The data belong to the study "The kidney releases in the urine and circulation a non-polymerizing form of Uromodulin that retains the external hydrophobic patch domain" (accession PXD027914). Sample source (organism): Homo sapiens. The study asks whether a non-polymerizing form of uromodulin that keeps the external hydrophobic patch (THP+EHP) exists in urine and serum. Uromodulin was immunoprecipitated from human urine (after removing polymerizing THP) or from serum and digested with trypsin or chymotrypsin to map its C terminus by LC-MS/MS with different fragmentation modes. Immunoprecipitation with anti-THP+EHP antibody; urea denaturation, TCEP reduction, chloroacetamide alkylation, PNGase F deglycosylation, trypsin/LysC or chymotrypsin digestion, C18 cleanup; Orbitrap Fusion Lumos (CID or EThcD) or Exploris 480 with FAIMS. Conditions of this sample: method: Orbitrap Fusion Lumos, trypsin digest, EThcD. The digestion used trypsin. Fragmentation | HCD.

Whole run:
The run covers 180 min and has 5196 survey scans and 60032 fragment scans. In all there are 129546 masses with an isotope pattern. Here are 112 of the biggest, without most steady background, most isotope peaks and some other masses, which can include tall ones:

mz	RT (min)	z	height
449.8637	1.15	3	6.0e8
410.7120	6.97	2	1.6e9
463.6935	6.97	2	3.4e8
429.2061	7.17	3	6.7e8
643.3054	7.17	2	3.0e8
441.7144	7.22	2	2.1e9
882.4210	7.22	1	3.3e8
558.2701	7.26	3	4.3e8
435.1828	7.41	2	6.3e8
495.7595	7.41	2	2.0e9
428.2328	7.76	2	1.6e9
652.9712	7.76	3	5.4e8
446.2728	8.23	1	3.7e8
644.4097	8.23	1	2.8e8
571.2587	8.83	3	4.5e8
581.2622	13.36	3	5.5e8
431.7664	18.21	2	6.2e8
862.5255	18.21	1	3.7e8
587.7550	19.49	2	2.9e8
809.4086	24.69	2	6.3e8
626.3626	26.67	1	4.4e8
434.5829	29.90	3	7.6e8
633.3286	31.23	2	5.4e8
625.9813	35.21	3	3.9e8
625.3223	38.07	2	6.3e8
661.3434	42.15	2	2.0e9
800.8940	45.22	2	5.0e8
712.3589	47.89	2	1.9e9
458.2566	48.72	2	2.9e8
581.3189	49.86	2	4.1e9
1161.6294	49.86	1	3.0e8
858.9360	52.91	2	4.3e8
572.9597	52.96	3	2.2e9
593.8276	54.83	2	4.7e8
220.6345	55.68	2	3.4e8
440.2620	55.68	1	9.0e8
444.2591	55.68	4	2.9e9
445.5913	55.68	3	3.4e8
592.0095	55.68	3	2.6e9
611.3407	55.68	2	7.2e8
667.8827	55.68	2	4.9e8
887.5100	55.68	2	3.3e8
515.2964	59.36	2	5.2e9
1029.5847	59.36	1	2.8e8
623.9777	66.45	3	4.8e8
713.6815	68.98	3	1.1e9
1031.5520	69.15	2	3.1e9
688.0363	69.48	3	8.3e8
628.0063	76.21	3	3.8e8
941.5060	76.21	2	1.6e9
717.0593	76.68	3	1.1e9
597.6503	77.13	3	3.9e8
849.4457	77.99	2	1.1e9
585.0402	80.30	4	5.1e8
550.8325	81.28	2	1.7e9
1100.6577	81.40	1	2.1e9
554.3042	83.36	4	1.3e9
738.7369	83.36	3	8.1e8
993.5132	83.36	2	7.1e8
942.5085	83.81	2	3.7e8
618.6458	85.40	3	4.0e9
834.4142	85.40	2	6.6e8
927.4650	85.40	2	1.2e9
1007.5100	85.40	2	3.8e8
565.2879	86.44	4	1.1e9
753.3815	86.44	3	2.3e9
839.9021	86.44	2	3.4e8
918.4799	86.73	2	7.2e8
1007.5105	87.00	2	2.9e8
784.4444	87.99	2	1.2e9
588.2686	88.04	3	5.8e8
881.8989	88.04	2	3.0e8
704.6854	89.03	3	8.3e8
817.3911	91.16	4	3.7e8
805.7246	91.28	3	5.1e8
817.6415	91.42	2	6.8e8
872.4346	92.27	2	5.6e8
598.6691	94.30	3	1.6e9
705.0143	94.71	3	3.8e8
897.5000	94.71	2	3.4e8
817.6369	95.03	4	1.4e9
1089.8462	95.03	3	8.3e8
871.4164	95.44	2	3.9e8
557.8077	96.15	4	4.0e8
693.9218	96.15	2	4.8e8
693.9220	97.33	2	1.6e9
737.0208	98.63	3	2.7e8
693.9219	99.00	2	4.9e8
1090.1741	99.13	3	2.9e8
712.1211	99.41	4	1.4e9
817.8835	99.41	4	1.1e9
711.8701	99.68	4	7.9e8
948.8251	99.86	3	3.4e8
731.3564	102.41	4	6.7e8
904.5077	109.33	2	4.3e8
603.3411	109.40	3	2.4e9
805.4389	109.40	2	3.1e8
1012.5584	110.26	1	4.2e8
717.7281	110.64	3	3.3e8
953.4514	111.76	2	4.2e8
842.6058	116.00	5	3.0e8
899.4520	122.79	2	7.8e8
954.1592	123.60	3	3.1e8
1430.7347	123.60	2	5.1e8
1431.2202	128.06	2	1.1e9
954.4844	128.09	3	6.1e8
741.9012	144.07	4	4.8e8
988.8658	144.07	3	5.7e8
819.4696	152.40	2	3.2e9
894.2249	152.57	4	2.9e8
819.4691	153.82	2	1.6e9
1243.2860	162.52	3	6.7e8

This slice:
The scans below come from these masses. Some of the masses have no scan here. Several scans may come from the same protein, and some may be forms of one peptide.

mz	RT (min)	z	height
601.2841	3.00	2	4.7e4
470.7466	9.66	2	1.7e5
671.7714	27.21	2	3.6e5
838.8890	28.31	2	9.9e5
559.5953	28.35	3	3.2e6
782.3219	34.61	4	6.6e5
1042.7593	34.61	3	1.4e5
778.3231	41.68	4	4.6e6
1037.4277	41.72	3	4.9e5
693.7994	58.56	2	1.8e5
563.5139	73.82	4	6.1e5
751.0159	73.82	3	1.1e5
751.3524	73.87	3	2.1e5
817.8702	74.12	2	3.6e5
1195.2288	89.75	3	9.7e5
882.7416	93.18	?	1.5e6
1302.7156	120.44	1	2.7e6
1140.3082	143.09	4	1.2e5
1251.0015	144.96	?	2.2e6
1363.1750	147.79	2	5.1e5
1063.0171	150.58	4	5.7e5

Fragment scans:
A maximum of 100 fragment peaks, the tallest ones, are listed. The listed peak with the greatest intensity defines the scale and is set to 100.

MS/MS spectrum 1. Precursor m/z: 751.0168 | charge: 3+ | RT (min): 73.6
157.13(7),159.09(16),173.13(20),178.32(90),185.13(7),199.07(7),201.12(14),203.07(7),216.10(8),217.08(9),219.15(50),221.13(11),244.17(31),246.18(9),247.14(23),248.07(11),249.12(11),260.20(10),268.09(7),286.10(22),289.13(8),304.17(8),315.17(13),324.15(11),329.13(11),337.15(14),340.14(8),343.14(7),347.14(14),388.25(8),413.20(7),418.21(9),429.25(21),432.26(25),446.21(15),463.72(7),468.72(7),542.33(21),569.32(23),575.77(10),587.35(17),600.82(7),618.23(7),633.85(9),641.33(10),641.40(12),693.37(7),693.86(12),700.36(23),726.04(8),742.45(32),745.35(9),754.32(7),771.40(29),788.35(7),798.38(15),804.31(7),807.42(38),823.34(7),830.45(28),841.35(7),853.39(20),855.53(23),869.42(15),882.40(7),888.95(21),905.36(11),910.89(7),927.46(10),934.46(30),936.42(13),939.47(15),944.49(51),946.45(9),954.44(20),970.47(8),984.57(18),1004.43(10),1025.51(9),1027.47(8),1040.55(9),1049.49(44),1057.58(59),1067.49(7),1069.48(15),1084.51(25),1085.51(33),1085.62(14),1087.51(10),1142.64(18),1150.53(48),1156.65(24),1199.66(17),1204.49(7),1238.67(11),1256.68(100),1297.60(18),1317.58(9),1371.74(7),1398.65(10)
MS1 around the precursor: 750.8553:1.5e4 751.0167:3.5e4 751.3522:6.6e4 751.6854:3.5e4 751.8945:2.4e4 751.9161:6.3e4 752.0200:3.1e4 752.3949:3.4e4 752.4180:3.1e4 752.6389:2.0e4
Ions assigned: 246.18 y2 +VK, 432.26 y3 +W, 569.32 y4 +H, 700.36 y5 +M, 771.40 y6 +A, 934.46 y7 +Y, 1049.49 y8 +D, 1150.53 y9 +T, 575.77 y9++, 1297.60 y10 +F, 1398.65 y11 +T, 1069.48 y18++, 201.12 b2 +IS, 853.39 b8, 954.44 b9 +T, 1317.58 b12 +FTD, 343.14 b3-H2O, 337.15 b7-NH3++, 936.42 b9-H2O, 468.72 b9-H2O++, 173.13 a2, 340.14 AMH internal, 159.09 imm(W)
Suggested sequence: ISC(+57.02)KGSGYTFTDYAMHWVK
How sure: 0.99

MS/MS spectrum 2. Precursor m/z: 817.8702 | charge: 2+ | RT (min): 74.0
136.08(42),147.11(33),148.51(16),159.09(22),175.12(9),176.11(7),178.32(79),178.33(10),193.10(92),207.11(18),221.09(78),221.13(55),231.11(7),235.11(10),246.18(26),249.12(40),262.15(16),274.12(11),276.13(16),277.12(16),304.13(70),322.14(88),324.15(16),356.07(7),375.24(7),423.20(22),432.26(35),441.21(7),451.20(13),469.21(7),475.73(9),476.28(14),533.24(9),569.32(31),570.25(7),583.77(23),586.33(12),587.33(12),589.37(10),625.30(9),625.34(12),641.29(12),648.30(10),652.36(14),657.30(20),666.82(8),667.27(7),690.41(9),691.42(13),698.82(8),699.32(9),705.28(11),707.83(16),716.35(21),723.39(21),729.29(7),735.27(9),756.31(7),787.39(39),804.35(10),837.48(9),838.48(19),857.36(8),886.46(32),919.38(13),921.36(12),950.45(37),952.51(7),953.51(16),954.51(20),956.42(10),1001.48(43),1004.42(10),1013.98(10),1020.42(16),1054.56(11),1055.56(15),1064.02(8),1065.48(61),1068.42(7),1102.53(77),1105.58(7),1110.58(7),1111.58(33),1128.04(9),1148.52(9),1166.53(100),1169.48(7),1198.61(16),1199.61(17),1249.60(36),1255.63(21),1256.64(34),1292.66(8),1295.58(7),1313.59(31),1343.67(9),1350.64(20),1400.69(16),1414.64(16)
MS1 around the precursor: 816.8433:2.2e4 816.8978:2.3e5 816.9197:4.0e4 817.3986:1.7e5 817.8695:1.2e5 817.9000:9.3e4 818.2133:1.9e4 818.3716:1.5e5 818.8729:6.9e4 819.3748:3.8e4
Against scan 1, the neutral mass is about 616.30 Da lighter. Recurring here: that scan's y2, y3 and y4.
Ions assigned: 147.11 y1 +K, 246.18 y2 +V, 432.26 y3 +W, 569.32 y4 +H, 716.35 y5 +M(+15.99), 787.39 y6 +A, 950.45 y7 +Y, 475.73 y7++, 1065.48 y8 +D, 533.24 y8++, 1166.53 y9 +T, 583.77 y9++, 1313.59 y10 +F, 657.30 y10++, 1414.64 y11 +T, 707.83 y11++, 221.09 b2 +GY, 322.14 b3 +T, 469.21 b4 +F, 570.25 b5 +T, 919.38 b8 +DYA, 652.36 y5-CH4SO, 699.32 y5-NH3, 723.39 y6-CH4SO, 886.46 y7-CH4SO, 1001.48 y8-CH4SO, 1102.53 y9-CH4SO, 1148.52 y9-H2O, 1249.60 y10-CH4SO, 1295.58 y10-H2O, 625.30 y10-CH4SO++, 648.30 y10-H2O++, 1350.64 y11-CH4SO, 698.82 y11-H2O++, 304.13 b3-H2O, 451.20 b4-H2O, 667.27 b6-H2O, 193.10 a2, 441.21 a4, 207.11 YA-CO internal, 221.13 TF-CO internal, 231.11 TF-H2O internal, 235.11 YA internal, 249.12 TF internal, 324.15 HW internal, 136.08 imm(Y), 159.09 imm(W)
Suggested sequence: GYTFTDYAM(+15.99)HWVK
How sure: 0.99

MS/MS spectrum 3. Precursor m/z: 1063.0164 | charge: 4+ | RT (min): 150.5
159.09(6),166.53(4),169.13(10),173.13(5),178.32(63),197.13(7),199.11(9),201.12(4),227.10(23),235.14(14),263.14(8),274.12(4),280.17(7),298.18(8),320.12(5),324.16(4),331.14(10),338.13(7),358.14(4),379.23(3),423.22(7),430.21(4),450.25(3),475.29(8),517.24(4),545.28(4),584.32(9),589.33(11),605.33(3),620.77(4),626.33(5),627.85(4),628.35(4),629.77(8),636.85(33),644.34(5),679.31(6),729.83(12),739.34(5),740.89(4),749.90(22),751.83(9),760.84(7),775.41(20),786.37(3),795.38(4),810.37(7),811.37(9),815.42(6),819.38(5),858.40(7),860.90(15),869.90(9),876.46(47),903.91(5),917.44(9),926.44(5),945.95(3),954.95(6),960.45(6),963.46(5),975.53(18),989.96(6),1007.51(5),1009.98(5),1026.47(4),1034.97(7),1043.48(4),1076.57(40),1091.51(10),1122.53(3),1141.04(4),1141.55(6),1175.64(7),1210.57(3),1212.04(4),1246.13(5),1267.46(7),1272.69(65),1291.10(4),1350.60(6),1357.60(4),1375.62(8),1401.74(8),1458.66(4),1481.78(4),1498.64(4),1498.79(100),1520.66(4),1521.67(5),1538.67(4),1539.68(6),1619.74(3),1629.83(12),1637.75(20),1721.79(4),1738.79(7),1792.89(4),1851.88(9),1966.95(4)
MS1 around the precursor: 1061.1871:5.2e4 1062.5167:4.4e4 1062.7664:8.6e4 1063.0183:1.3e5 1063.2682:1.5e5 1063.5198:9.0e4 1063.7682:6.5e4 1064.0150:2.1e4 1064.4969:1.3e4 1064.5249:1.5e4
Ions assigned: 739.34 y13++, 960.45 y18++, 679.31 b6, 1210.57 y23-NH3++
Suggested sequence: FEPTGFQNM(+15.99)LSGLYNPIVFSASGANLTDAHLFCLLACDR
How sure: 0.30
Alternative assignments: something else, probability 0.70
Source protein: Thyroglobulin (TG, P01266), if the peptide is right

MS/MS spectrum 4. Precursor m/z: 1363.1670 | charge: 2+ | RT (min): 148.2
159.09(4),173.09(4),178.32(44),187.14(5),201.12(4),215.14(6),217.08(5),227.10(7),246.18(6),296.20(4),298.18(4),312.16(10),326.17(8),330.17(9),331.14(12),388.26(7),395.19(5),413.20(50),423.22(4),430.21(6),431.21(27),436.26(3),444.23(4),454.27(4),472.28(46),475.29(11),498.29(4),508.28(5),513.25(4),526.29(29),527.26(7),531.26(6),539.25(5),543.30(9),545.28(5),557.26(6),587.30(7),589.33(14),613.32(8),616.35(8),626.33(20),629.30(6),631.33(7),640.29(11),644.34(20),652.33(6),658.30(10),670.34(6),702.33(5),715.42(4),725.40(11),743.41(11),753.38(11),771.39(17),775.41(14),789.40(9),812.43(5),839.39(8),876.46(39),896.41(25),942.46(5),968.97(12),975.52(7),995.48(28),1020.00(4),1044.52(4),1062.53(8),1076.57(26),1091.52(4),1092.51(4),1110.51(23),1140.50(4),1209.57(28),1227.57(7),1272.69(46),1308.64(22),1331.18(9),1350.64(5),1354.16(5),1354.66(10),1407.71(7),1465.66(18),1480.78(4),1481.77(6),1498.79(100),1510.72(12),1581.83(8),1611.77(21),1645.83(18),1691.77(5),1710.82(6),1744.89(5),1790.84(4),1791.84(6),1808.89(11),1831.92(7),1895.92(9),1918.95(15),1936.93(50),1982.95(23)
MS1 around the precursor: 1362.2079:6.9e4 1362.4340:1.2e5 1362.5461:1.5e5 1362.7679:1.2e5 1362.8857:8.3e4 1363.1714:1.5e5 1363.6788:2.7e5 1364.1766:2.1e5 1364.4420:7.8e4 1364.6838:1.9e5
Ions assigned: 331.14 b3 +C(+57.02)GL, 430.21 b4 +V, 527.26 b5 +P, 626.33 b6 +V
Suggested sequence: C(+57.02)GLVPVLAENYKTEGESC(+57.02)KNTPEK as its M+2 isotope
How sure: 0.35
Alternative assignments: something else, probability 0.65
Source protein: Serotransferrin (TF, Q29443, Bos taurus), a common contaminant, if the peptide is right

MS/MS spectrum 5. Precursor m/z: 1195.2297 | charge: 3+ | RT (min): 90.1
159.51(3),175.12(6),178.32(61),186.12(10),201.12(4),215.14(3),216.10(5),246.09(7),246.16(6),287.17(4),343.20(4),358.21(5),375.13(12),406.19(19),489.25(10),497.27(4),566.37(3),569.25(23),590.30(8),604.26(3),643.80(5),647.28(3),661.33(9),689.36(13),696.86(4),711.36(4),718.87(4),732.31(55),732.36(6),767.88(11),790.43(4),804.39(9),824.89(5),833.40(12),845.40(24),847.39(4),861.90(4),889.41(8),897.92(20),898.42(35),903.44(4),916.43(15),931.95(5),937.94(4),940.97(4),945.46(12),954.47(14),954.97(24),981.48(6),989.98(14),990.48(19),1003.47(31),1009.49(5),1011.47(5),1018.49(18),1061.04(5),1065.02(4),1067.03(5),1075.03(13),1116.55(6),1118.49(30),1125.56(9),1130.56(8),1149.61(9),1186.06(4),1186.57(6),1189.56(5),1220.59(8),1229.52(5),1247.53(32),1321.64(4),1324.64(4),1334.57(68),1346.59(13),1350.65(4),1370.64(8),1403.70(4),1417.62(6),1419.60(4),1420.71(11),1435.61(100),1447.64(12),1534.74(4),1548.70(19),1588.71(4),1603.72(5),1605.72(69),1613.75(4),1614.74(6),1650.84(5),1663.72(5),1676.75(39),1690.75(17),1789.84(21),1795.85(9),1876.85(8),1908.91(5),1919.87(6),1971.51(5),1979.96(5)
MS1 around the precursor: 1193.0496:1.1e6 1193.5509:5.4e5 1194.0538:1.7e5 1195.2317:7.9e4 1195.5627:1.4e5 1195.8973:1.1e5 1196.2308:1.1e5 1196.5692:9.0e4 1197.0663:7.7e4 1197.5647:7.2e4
Ions assigned: 175.12 y1 +R, 246.16 y2 +A, 406.19 y3 +C(+57.02), 569.25 y4 +Y, 732.31 y5 +Y, 1003.47 y8 +TAV, 1118.49 y9 +D, 1676.75 y14, 201.12 b2 +VT
Suggested sequence: VTM(+15.99)TTDTSTSTAYMELRSLRSDDTAVYYC(+57.02)AR as its M+2 isotope
How sure: 0.80
Alternative assignments: VTMTTDTSTSTAYM(+15.99)ELRSLRSDDTAVYYC(+57.02)AR as its M+2 isotope, probability 0.10
These differ only in where the modification sits.
Source protein: Immunoglobulin heavy variable 1-18 (IGHV1-18, A0A0C4DH31)

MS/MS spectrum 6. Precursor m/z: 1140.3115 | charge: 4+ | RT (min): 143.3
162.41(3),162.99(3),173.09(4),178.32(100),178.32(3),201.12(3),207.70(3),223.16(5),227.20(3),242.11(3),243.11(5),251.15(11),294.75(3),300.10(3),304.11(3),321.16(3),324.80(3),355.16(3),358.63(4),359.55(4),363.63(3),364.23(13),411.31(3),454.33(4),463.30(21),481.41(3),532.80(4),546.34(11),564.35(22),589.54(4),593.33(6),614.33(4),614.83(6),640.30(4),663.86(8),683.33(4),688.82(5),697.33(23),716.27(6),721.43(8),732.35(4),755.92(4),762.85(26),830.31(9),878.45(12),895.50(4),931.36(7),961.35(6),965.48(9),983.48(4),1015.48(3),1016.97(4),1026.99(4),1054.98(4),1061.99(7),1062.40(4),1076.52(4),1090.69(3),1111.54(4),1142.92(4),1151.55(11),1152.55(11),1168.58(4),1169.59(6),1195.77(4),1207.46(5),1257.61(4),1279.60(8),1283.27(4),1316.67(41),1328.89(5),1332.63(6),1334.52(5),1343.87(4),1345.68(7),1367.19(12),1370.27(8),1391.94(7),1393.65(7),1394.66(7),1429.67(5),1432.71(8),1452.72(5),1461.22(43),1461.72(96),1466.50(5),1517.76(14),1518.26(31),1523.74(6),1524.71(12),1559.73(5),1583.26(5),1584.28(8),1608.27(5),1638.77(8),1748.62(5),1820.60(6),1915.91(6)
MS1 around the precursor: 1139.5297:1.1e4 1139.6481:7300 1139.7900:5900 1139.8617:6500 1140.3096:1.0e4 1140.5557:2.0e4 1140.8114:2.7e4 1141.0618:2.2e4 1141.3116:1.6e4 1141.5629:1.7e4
Ions assigned: 593.33 y5, 721.43 y6 +K, 1523.74 y12, 1638.77 y13 +D, 1111.54 y18++, 1316.67 y22++, 1367.19 y23++ +T, 1432.71 y24++ +M, 1461.22 y25++ +G, 1517.76 y26++ +I, 251.15 b2 +HL, 364.23 b3 +I, 463.30 b4 +V, 564.35 b5 +T, 965.48 b9, 1151.55 b11 +GE, 1279.60 b12 +Q, 640.30 b12++, 1393.65 b13 +N, 697.33 b13++, 1524.71 b14 +M, 762.85 b14++, 1452.72 y25-NH3++, 546.34 b5-H2O, 688.82 b13-NH3++, 223.16 a2, 201.12 VT internal, 242.11 PSG internal, 243.11 QN internal, 1152.55 b11 isotope, 1394.66 b13 isotope, 1461.72 y25++ isotope, 1518.26 y26++ isotope
Suggested sequence: HLIVTPSGC(+57.02)GEQNMIGMTPTVIAVHYLDETEQWEKFGLEK
How sure: 0.90
Source protein: Complement C3 (C3, P01024)

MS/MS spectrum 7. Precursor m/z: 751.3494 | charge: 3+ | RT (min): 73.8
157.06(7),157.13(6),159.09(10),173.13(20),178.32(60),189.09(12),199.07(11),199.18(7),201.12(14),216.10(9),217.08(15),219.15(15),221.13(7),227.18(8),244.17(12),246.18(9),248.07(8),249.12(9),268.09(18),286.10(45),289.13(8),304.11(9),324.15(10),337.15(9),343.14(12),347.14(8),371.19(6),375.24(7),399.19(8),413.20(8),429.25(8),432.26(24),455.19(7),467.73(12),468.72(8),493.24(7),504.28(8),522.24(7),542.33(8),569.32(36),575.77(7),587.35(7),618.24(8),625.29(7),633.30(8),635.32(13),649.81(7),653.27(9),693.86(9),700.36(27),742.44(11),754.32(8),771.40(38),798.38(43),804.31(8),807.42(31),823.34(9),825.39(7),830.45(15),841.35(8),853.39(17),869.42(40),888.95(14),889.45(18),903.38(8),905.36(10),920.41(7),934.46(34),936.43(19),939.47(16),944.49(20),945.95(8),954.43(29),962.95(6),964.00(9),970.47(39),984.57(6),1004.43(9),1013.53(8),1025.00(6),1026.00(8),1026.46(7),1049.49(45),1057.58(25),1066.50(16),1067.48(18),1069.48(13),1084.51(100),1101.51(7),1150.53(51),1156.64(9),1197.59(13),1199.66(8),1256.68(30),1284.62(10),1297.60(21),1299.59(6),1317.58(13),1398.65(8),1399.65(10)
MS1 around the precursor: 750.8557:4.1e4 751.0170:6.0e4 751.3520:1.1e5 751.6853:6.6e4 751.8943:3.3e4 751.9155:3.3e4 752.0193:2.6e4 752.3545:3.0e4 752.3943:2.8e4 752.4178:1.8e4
Ions assigned: 246.18 y2 +VK, 432.26 y3 +W, 569.32 y4 +H, 700.36 y5 +M, 771.40 y6 +A, 934.46 y7 +Y, 467.73 y7++, 1049.49 y8 +D, 1150.53 y9 +T, 575.77 y9++, 1297.60 y10 +F, 1398.65 y11 +T, 945.95 y16++, 1069.48 y18++ +SC(+57.02), 201.12 b2 +IS, 633.30 b6, 853.39 b8 +GY, 954.43 b9 +T, 1101.51 b10 +F, 1317.58 b12 +TD, 343.14 b3-H2O, 337.15 b7-NH3++, 936.43 b9-H2O, 468.72 b9-H2O++, 173.13 a2, 825.39 a8, 455.19 MHW internal, 159.09 imm(W), 1399.65 y11 isotope
Suggested sequence: ISC(+57.02)KGSGYTFTDYAMHWVK as its M+1 isotope
How sure: 0.99

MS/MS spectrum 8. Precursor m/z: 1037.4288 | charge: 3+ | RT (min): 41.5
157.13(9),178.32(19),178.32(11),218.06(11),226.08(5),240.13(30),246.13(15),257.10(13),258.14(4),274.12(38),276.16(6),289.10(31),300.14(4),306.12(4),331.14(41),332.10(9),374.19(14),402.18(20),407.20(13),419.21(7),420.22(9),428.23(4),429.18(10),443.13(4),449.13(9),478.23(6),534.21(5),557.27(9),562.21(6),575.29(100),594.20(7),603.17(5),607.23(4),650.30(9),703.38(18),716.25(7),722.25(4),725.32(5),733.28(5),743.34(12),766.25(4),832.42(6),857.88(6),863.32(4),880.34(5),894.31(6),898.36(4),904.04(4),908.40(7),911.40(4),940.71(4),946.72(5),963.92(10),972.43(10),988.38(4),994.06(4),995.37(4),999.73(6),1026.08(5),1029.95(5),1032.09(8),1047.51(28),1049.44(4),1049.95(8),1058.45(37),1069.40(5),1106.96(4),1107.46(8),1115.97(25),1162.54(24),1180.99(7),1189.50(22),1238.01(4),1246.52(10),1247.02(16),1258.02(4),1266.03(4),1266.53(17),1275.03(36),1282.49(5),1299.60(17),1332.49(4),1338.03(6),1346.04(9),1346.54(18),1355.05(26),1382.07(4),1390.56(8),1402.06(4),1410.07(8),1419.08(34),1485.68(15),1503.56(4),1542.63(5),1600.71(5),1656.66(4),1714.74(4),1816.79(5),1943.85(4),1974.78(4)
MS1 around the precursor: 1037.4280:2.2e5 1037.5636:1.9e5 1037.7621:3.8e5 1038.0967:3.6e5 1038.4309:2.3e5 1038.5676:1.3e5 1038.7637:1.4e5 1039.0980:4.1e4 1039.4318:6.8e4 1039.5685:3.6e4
Ions assigned: 276.16 y2 +EK, 407.20 y3 +M, 478.23 y4 +A, 575.29 y5 +P, 703.38 y6 +K, 832.42 y7 +E, 1047.51 y9 +SQ, 1162.54 y10 +D, 1299.60 y11 +H, 650.30 y11++, 1485.68 y12 +W, 743.34 y12++, 1600.71 y13 +D, 1714.74 y14 +N, 857.88 y14++, 908.40 y15++ +T, 1943.85 y16 +Q, 972.43 y16++, 1029.95 y17++ +D, 1058.45 y18++ +G, 1115.97 y19++ +D, 1189.50 y20++ +F, 1246.52 y21++ +N, 1275.03 y22++ +G, 1355.05 y23++ +C(+57.02), 1390.56 y24++ +A, 1419.08 y25++ +G, 999.73 y26+++ +C(+57.02), 274.12 b2 +LC(+57.02), 331.14 b3 +G, 402.18 b4 +A, 562.21 b5 +C(+57.02), 733.28 b7 +GN, 880.34 b8 +F, 995.37 b9 +D, 258.14 y2-H2O, 557.27 y5-H2O, 963.92 y16-NH3++, 1049.44 y18-H2O++, 1049.95 y18-NH3++, 1106.96 y19-H2O++, 1107.46 y19-NH3++, 1180.99 y20-NH3++, 1238.01 y21-NH3++, 1266.03 y22-H2O++, 1266.53 y22-NH3++, 1346.04 y23-H2O++, 1346.54 y23-NH3++, 1410.07 y25-H2O++, 716.25 b7-NH3, 863.32 b8-NH3, 246.13 a2, 374.19 a4, 534.21 a5, 218.06 C(+57.02)G internal, 289.10 C(+57.02)GA internal, 300.14 PAM internal, 332.10 C(+57.02)GN internal, 428.23 KPAM internal, 429.18 PAME internal, 449.13 C(+57.02)GAC(+57.02) internal, 1247.02 y21++ isotope
Suggested sequence: LC(+57.02)GAC(+57.02)GNFDGDQTNDWHDSQEKPAMEK
How sure: 0.99
Source protein: IgGFc-binding protein (FCGBP, Q9Y6R7)

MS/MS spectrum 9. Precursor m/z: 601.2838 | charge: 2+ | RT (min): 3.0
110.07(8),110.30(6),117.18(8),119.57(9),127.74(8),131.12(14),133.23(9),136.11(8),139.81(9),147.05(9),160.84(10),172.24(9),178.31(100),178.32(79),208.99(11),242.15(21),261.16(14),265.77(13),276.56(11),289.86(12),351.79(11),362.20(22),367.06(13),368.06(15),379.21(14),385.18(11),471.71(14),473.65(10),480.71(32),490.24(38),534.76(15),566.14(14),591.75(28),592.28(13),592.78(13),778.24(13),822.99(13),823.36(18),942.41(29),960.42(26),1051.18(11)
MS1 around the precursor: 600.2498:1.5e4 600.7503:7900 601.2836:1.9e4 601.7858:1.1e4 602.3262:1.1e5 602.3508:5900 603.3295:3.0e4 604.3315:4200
Ions assigned: -
Suggested sequence: no confident match

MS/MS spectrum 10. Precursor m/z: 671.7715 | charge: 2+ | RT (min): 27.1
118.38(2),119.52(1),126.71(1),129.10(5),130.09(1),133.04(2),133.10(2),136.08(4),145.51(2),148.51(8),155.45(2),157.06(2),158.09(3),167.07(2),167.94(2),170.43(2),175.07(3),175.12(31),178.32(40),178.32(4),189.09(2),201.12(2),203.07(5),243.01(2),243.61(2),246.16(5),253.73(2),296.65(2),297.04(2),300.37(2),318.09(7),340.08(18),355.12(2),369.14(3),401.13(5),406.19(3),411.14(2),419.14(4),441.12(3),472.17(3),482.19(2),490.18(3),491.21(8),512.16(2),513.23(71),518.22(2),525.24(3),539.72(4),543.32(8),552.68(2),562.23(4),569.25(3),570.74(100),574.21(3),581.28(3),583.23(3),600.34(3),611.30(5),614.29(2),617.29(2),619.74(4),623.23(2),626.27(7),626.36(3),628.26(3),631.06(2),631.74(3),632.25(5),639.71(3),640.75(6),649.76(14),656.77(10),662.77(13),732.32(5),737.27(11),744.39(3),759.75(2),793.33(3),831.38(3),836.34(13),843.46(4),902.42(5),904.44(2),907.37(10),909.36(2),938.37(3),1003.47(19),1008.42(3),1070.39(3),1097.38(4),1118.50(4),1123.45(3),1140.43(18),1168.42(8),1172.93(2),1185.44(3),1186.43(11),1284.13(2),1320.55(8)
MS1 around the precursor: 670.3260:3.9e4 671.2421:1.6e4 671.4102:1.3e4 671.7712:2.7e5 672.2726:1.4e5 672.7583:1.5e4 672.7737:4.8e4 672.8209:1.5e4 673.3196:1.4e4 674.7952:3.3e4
Ions assigned: 175.12 y1 +R, 246.16 y2 +A, 406.19 y3 +C(+57.02), 569.25 y4 +Y, 732.32 y5 +Y, 831.38 y6 +V, 902.42 y7 +A, 1003.47 y8 +T, 1118.50 y9 +D, 628.26 y10++ +D(+21.98), 340.08 b3 +SD(+21.98)D, 441.12 b4 +T, 512.16 b5 +A, 1097.38 b9, 1168.42 b10 +A, 158.09 y1-NH3, 619.74 y10-NH3++, 1140.43 a10, 662.77 precursor-H2O++, 133.04 imm(C(cam)), 136.08 imm(Y)
Suggested sequence: SDDTAVYYC(+57.02)AR plus a sodium ion in place of a proton (+21.982 Da), site not determined
How sure: 0.90
Source protein: Immunoglobulin heavy variable 1-18 (IGHV1-18, A0A0C4DH31) (or a close relative)

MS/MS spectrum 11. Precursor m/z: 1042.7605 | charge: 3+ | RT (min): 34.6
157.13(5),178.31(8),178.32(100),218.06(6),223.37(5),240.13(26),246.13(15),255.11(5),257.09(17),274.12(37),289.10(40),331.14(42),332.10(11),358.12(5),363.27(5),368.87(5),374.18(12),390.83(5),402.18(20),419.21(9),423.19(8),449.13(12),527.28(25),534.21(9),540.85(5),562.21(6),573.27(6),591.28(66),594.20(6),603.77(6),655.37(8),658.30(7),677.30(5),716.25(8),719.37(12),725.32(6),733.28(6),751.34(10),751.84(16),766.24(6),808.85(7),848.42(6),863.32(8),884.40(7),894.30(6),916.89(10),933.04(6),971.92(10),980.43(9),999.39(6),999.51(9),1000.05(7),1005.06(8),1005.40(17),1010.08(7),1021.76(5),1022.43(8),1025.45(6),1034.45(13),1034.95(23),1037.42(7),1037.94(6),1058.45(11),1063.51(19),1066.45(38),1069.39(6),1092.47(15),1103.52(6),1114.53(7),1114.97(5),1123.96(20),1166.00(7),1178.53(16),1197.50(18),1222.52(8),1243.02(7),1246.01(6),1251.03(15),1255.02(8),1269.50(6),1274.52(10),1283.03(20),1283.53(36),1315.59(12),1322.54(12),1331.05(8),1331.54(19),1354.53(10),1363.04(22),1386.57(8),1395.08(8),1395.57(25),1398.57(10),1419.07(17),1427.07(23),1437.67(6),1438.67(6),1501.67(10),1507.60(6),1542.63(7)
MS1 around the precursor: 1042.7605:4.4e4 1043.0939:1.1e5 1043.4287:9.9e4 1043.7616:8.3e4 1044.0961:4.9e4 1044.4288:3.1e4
Against scan 8, the neutral mass is about 16.00 Da heavier. Shared peaks include scan 8's b2, b3, b4, b5 and b7. Moved by the same mass: that scan's y3 to 423.19, y5 to 591.28, y6 to 719.37, y7 to 848.42, y9 to 1063.51.
Ions assigned: 423.19 y3 +M(+15.99)EK, 591.28 y5 +PA, 719.37 y6 +K, 848.42 y7 +E, 1063.51 y9 +SQ, 1178.53 y10 +D, 1315.59 y11 +H, 658.30 y11++, 1501.67 y12 +W, 751.34 y12++, 808.85 y13++ +D, 980.43 y16++ +QTN, 1037.94 y17++ +D, 1066.45 y18++ +G, 1123.96 y19++ +D, 1197.50 y20++ +F, 1283.03 y22++ +GN, 1363.04 y23++ +C(+57.02), 1398.57 y24++ +A, 1427.07 y25++ +G, 1005.06 y26+++ +C(+57.02), 274.12 b2 +LC(+57.02), 331.14 b3 +G, 402.18 b4 +A, 562.21 b5 +C(+57.02), 733.28 b7 +GN, 527.28 y5-CH4SO, 573.27 y5-H2O, 655.37 y6-CH4SO, 999.51 y9-CH4SO, 1114.53 y10-CH4SO, 1437.67 y12-CH4SO, 971.92 y16-NH3++, 1034.45 y18-CH4SO++, 1114.97 y19-H2O++, 1246.01 y21-NH3++, 1251.03 y22-CH4SO++, 1274.52 y22-NH3++, 1331.05 y23-CH4SO++, 1354.53 y23-NH3++, 1395.08 y25-CH4SO++, 716.25 b7-NH3, 863.32 b8-NH3, 246.13 a2, 374.18 a4, 534.21 a5, 218.06 C(+57.02)G internal, 289.10 C(+57.02)GA internal, 332.10 C(+57.02)GN internal, 449.13 C(+57.02)GAC(+57.02) internal, 751.84 y12++ isotope, 1005.40 y26+++ isotope, 1034.95 y18-CH4SO++ isotope, 1283.53 y22++ isotope, 1331.54 y23-CH4SO++ isotope, 1395.57 y25-CH4SO++ isotope, 1438.67 y12-CH4SO isotope
Suggested sequence: LC(+57.02)GAC(+57.02)GNFDGDQTNDWHDSQEKPAM(+15.99)EK
How sure: 0.99
Source protein: IgGFc-binding protein (FCGBP, Q9Y6R7)

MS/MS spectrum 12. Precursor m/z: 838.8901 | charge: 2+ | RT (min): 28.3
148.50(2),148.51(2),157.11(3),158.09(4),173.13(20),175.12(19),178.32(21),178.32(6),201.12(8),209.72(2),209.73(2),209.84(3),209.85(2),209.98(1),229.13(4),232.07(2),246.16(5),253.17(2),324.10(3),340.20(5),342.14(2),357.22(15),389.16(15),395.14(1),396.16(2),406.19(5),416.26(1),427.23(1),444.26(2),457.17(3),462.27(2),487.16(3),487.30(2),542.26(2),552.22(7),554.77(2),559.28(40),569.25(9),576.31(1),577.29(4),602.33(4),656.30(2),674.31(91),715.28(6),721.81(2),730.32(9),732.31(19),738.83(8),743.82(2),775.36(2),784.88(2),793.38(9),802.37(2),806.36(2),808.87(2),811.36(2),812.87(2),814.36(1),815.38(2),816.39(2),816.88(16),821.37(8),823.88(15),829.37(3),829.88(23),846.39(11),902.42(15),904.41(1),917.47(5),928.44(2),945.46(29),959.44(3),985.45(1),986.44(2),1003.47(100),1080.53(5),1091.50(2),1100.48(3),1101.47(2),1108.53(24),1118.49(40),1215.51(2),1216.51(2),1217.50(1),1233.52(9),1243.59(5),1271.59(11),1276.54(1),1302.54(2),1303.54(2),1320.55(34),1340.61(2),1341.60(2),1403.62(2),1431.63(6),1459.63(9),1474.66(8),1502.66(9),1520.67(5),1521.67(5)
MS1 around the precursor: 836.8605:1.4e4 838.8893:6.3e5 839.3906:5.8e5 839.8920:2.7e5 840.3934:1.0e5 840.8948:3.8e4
Compared with scan 10, the neutral mass is about 334.24 Da heavier. Shared peaks include scan 10's y1, y2, y3, y4, y5, y7, y8 and y9. Shifted by that mass: that scan's b3 to 674.31 (b6 here), b4 to 775.36 (b7 here), b5 to 846.39 (b8 here), b9 to 1431.63 (b12 here), b10 to 1502.66 (b13 here).
Ions assigned: 175.12 y1 +R, 246.16 y2 +A, 406.19 y3 +C(+57.02), 569.25 y4 +Y, 732.31 y5 +Y, 902.42 y7 +AV, 1003.47 y8 +T, 1118.49 y9 +D, 1233.52 y10 +D, 1320.55 y11 +S, 738.83 y12++ +R, 201.12 b2 +SL, 357.22 b3 +R, 444.26 b4 +S, 559.28 b5 +D, 674.31 b6 +D, 775.36 b7 +T, 846.39 b8 +A, 945.46 b9 +V, 1108.53 b10 +Y, 554.77 b10++, 1271.59 b11 +Y, 1431.63 b12 +C(+57.02), 1502.66 b13 +A, 157.11 y1-H2O, 158.09 y1-NH3, 229.13 y2-NH3, 389.16 y3-NH3, 552.22 y4-NH3, 715.28 y5-NH3, 985.45 y8-H2O, 986.44 y8-NH3, 1100.48 y9-H2O, 1101.47 y9-NH3, 1215.51 y10-H2O, 1302.54 y11-H2O, 1459.63 y12-NH3, 730.32 y12-NH3++, 340.20 b3-NH3, 427.23 b4-NH3, 542.26 b5-NH3, 656.30 b6-H2O, 829.37 b8-NH3, 928.44 b9-NH3, 1091.50 b10-NH3, 173.13 a2, 416.26 a4, 917.47 a9, 1080.53 a10, 1243.59 a11, 1403.62 a12, 1474.66 a13, 829.88 precursor-H2O++, 232.07 C(+57.02)A internal, 324.10 YC(+57.02) internal, 395.14 YC(+57.02)A internal, 487.16 YYC(+57.02) internal, 1216.51 y10-H2O isotope, 1303.54 y11-H2O isotope
Suggested sequence: SLRSDDTAVYYC(+57.02)AR
How sure: 0.99
Source protein: Immunoglobulin heavy variable 1-18 (IGHV1-18, A0A0C4DH31)

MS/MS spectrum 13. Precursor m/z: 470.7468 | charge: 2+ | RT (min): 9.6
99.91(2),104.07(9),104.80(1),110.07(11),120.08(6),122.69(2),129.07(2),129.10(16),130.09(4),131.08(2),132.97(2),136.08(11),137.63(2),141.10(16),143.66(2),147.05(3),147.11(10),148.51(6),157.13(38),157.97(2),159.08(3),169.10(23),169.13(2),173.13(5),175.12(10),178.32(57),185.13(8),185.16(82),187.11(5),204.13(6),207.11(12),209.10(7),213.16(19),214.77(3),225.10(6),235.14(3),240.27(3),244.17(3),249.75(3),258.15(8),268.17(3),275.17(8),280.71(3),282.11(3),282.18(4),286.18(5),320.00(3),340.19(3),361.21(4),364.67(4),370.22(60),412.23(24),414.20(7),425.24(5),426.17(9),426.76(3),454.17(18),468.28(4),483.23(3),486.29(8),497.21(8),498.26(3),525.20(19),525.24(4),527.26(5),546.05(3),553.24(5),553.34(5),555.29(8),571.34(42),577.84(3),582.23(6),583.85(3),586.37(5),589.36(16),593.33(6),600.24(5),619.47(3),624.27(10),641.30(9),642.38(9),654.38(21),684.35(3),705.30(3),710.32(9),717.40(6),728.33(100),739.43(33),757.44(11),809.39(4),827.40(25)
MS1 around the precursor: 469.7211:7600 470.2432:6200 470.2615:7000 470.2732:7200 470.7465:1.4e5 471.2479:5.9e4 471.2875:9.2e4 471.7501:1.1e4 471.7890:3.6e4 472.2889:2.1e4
Ions assigned: 147.11 y1 +K, 204.13 y2 +G, 275.17 y3 +A, 412.23 y4 +H, 527.26 y5 +D, 641.30 y6 +N, 728.33 y7 +S, 364.67 y7++, 827.40 y8 +V, 414.20 y8++, 213.16 b2 +IV, 129.10 y1-H2O, 130.09 y1-NH3, 187.11 y2-NH3, 258.15 y3-NH3, 624.27 y6-NH3, 710.32 y7-H2O, 809.39 y8-H2O, 282.18 b3-H2O, 185.16 a2, 454.17 SNDH internal, 110.07 imm(H)
Suggested sequence: IVSNDHAGK
How sure: 0.99
Source protein: IgGFc-binding protein (FCGBP, Q9Y6R7)

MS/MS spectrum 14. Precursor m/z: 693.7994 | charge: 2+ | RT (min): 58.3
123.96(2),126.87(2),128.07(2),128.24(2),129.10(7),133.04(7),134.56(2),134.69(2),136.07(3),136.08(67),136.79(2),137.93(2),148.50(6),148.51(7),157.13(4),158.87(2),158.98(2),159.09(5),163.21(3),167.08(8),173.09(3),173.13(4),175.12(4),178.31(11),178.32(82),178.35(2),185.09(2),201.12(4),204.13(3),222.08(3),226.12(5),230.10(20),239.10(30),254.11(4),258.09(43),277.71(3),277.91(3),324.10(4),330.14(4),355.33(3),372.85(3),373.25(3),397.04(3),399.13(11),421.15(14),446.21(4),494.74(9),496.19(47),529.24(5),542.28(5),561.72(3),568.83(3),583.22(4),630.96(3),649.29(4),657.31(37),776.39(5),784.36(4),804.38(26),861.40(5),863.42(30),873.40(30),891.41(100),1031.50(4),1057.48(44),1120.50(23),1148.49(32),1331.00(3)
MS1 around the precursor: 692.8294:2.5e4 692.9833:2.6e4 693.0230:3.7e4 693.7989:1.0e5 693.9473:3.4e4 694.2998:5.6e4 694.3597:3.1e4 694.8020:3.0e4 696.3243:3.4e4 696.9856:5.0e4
Ions assigned: 239.10 y2 +YG, 399.13 y3 +C(+57.02), 496.19 y4 +P, 583.22 y5 +S, 542.28 b4, 657.31 b5 +D, 804.38 b6 +F, 891.41 b7 +S, 446.21 b7++, 494.74 b8++ +P, 1148.49 b9 +C(+57.02), 873.40 b7-H2O, 776.39 a6, 863.42 a7, 1120.50 a9, 167.08 SP-H2O internal, 185.09 SP internal, 230.10 PC(+57.02)-CO internal, 258.09 PC(+57.02) internal, 324.10 C(+57.02)Y internal, 421.15 PC(+57.02)Y internal, 133.04 imm(C(cam)), 136.08 imm(Y), 159.09 imm(W)
Suggested sequence: WRAQDFSPC(+57.02)YG
How sure: 0.99
Source protein: IgGFc-binding protein (FCGBP, Q9Y6R7)

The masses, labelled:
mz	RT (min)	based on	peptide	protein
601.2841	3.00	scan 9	unlabelled	-
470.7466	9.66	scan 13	IVSNDHAGK	FCGBP
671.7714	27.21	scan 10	SDDTAVYYC(+57.02)AR and a sodium ion in place of a proton (+21.982 Da), position not fixed by the fragments	IGHV1-18 (or a close relative)
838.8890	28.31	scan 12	SLRSDDTAVYYC(+57.02)AR	IGHV1-18
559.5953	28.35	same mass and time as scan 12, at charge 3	SLRSDDTAVYYC(+57.02)AR	IGHV1-18
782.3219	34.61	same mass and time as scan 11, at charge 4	LC(+57.02)GAC(+57.02)GNFDGDQTNDWHDSQEKPAM(+15.99)EK	FCGBP
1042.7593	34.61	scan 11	LC(+57.02)GAC(+57.02)GNFDGDQTNDWHDSQEKPAM(+15.99)EK	FCGBP
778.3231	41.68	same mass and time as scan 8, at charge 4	LC(+57.02)GAC(+57.02)GNFDGDQTNDWHDSQEKPAMEK	FCGBP
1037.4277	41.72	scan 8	LC(+57.02)GAC(+57.02)GNFDGDQTNDWHDSQEKPAMEK	FCGBP
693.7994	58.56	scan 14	WRAQDFSPC(+57.02)YG	FCGBP
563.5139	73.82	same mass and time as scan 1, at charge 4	ISC(+57.02)KGSGYTFTDYAMHWVK	-
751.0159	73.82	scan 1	ISC(+57.02)KGSGYTFTDYAMHWVK	-
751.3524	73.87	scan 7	ISC(+57.02)KGSGYTFTDYAMHWVK as its M+1 isotope	-
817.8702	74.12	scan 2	GYTFTDYAM(+15.99)HWVK	-
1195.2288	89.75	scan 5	VTM(+15.99)TTDTSTSTAYMELRSLRSDDTAVYYC(+57.02)AR as its M+2 isotope (site uncertain)	IGHV1-18
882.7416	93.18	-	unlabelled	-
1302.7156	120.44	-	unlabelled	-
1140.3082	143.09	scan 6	HLIVTPSGC(+57.02)GEQNMIGMTPTVIAVHYLDETEQWEKFGLEK	C3
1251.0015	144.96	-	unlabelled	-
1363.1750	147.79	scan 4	C(+57.02)GLVPVLAENYKTEGESC(+57.02)KNTPEK as its M+2 isotope (only a guess)	TF of Bos taurus, a contaminant, if the peptide is right
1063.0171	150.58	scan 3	FEPTGFQNM(+15.99)LSGLYNPIVFSASGANLTDAHLFCLLACDR (only a guess)	TG, if the peptide is right

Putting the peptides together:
- Scans 5, 10 and 12: 3 peptides of Immunoglobulin heavy variable 1-18 (IGHV1-18, A0A0C4DH31). These scans cover residues 87-117 of its 117 residues. 1 of the peptides could also come from a close relative.
- Scans 8, 11, 13 and 14: 3 peptides of IgGFc-binding protein (FCGBP, Q9Y6R7). These scans cover residues 5359-5405 of its 5405 residues.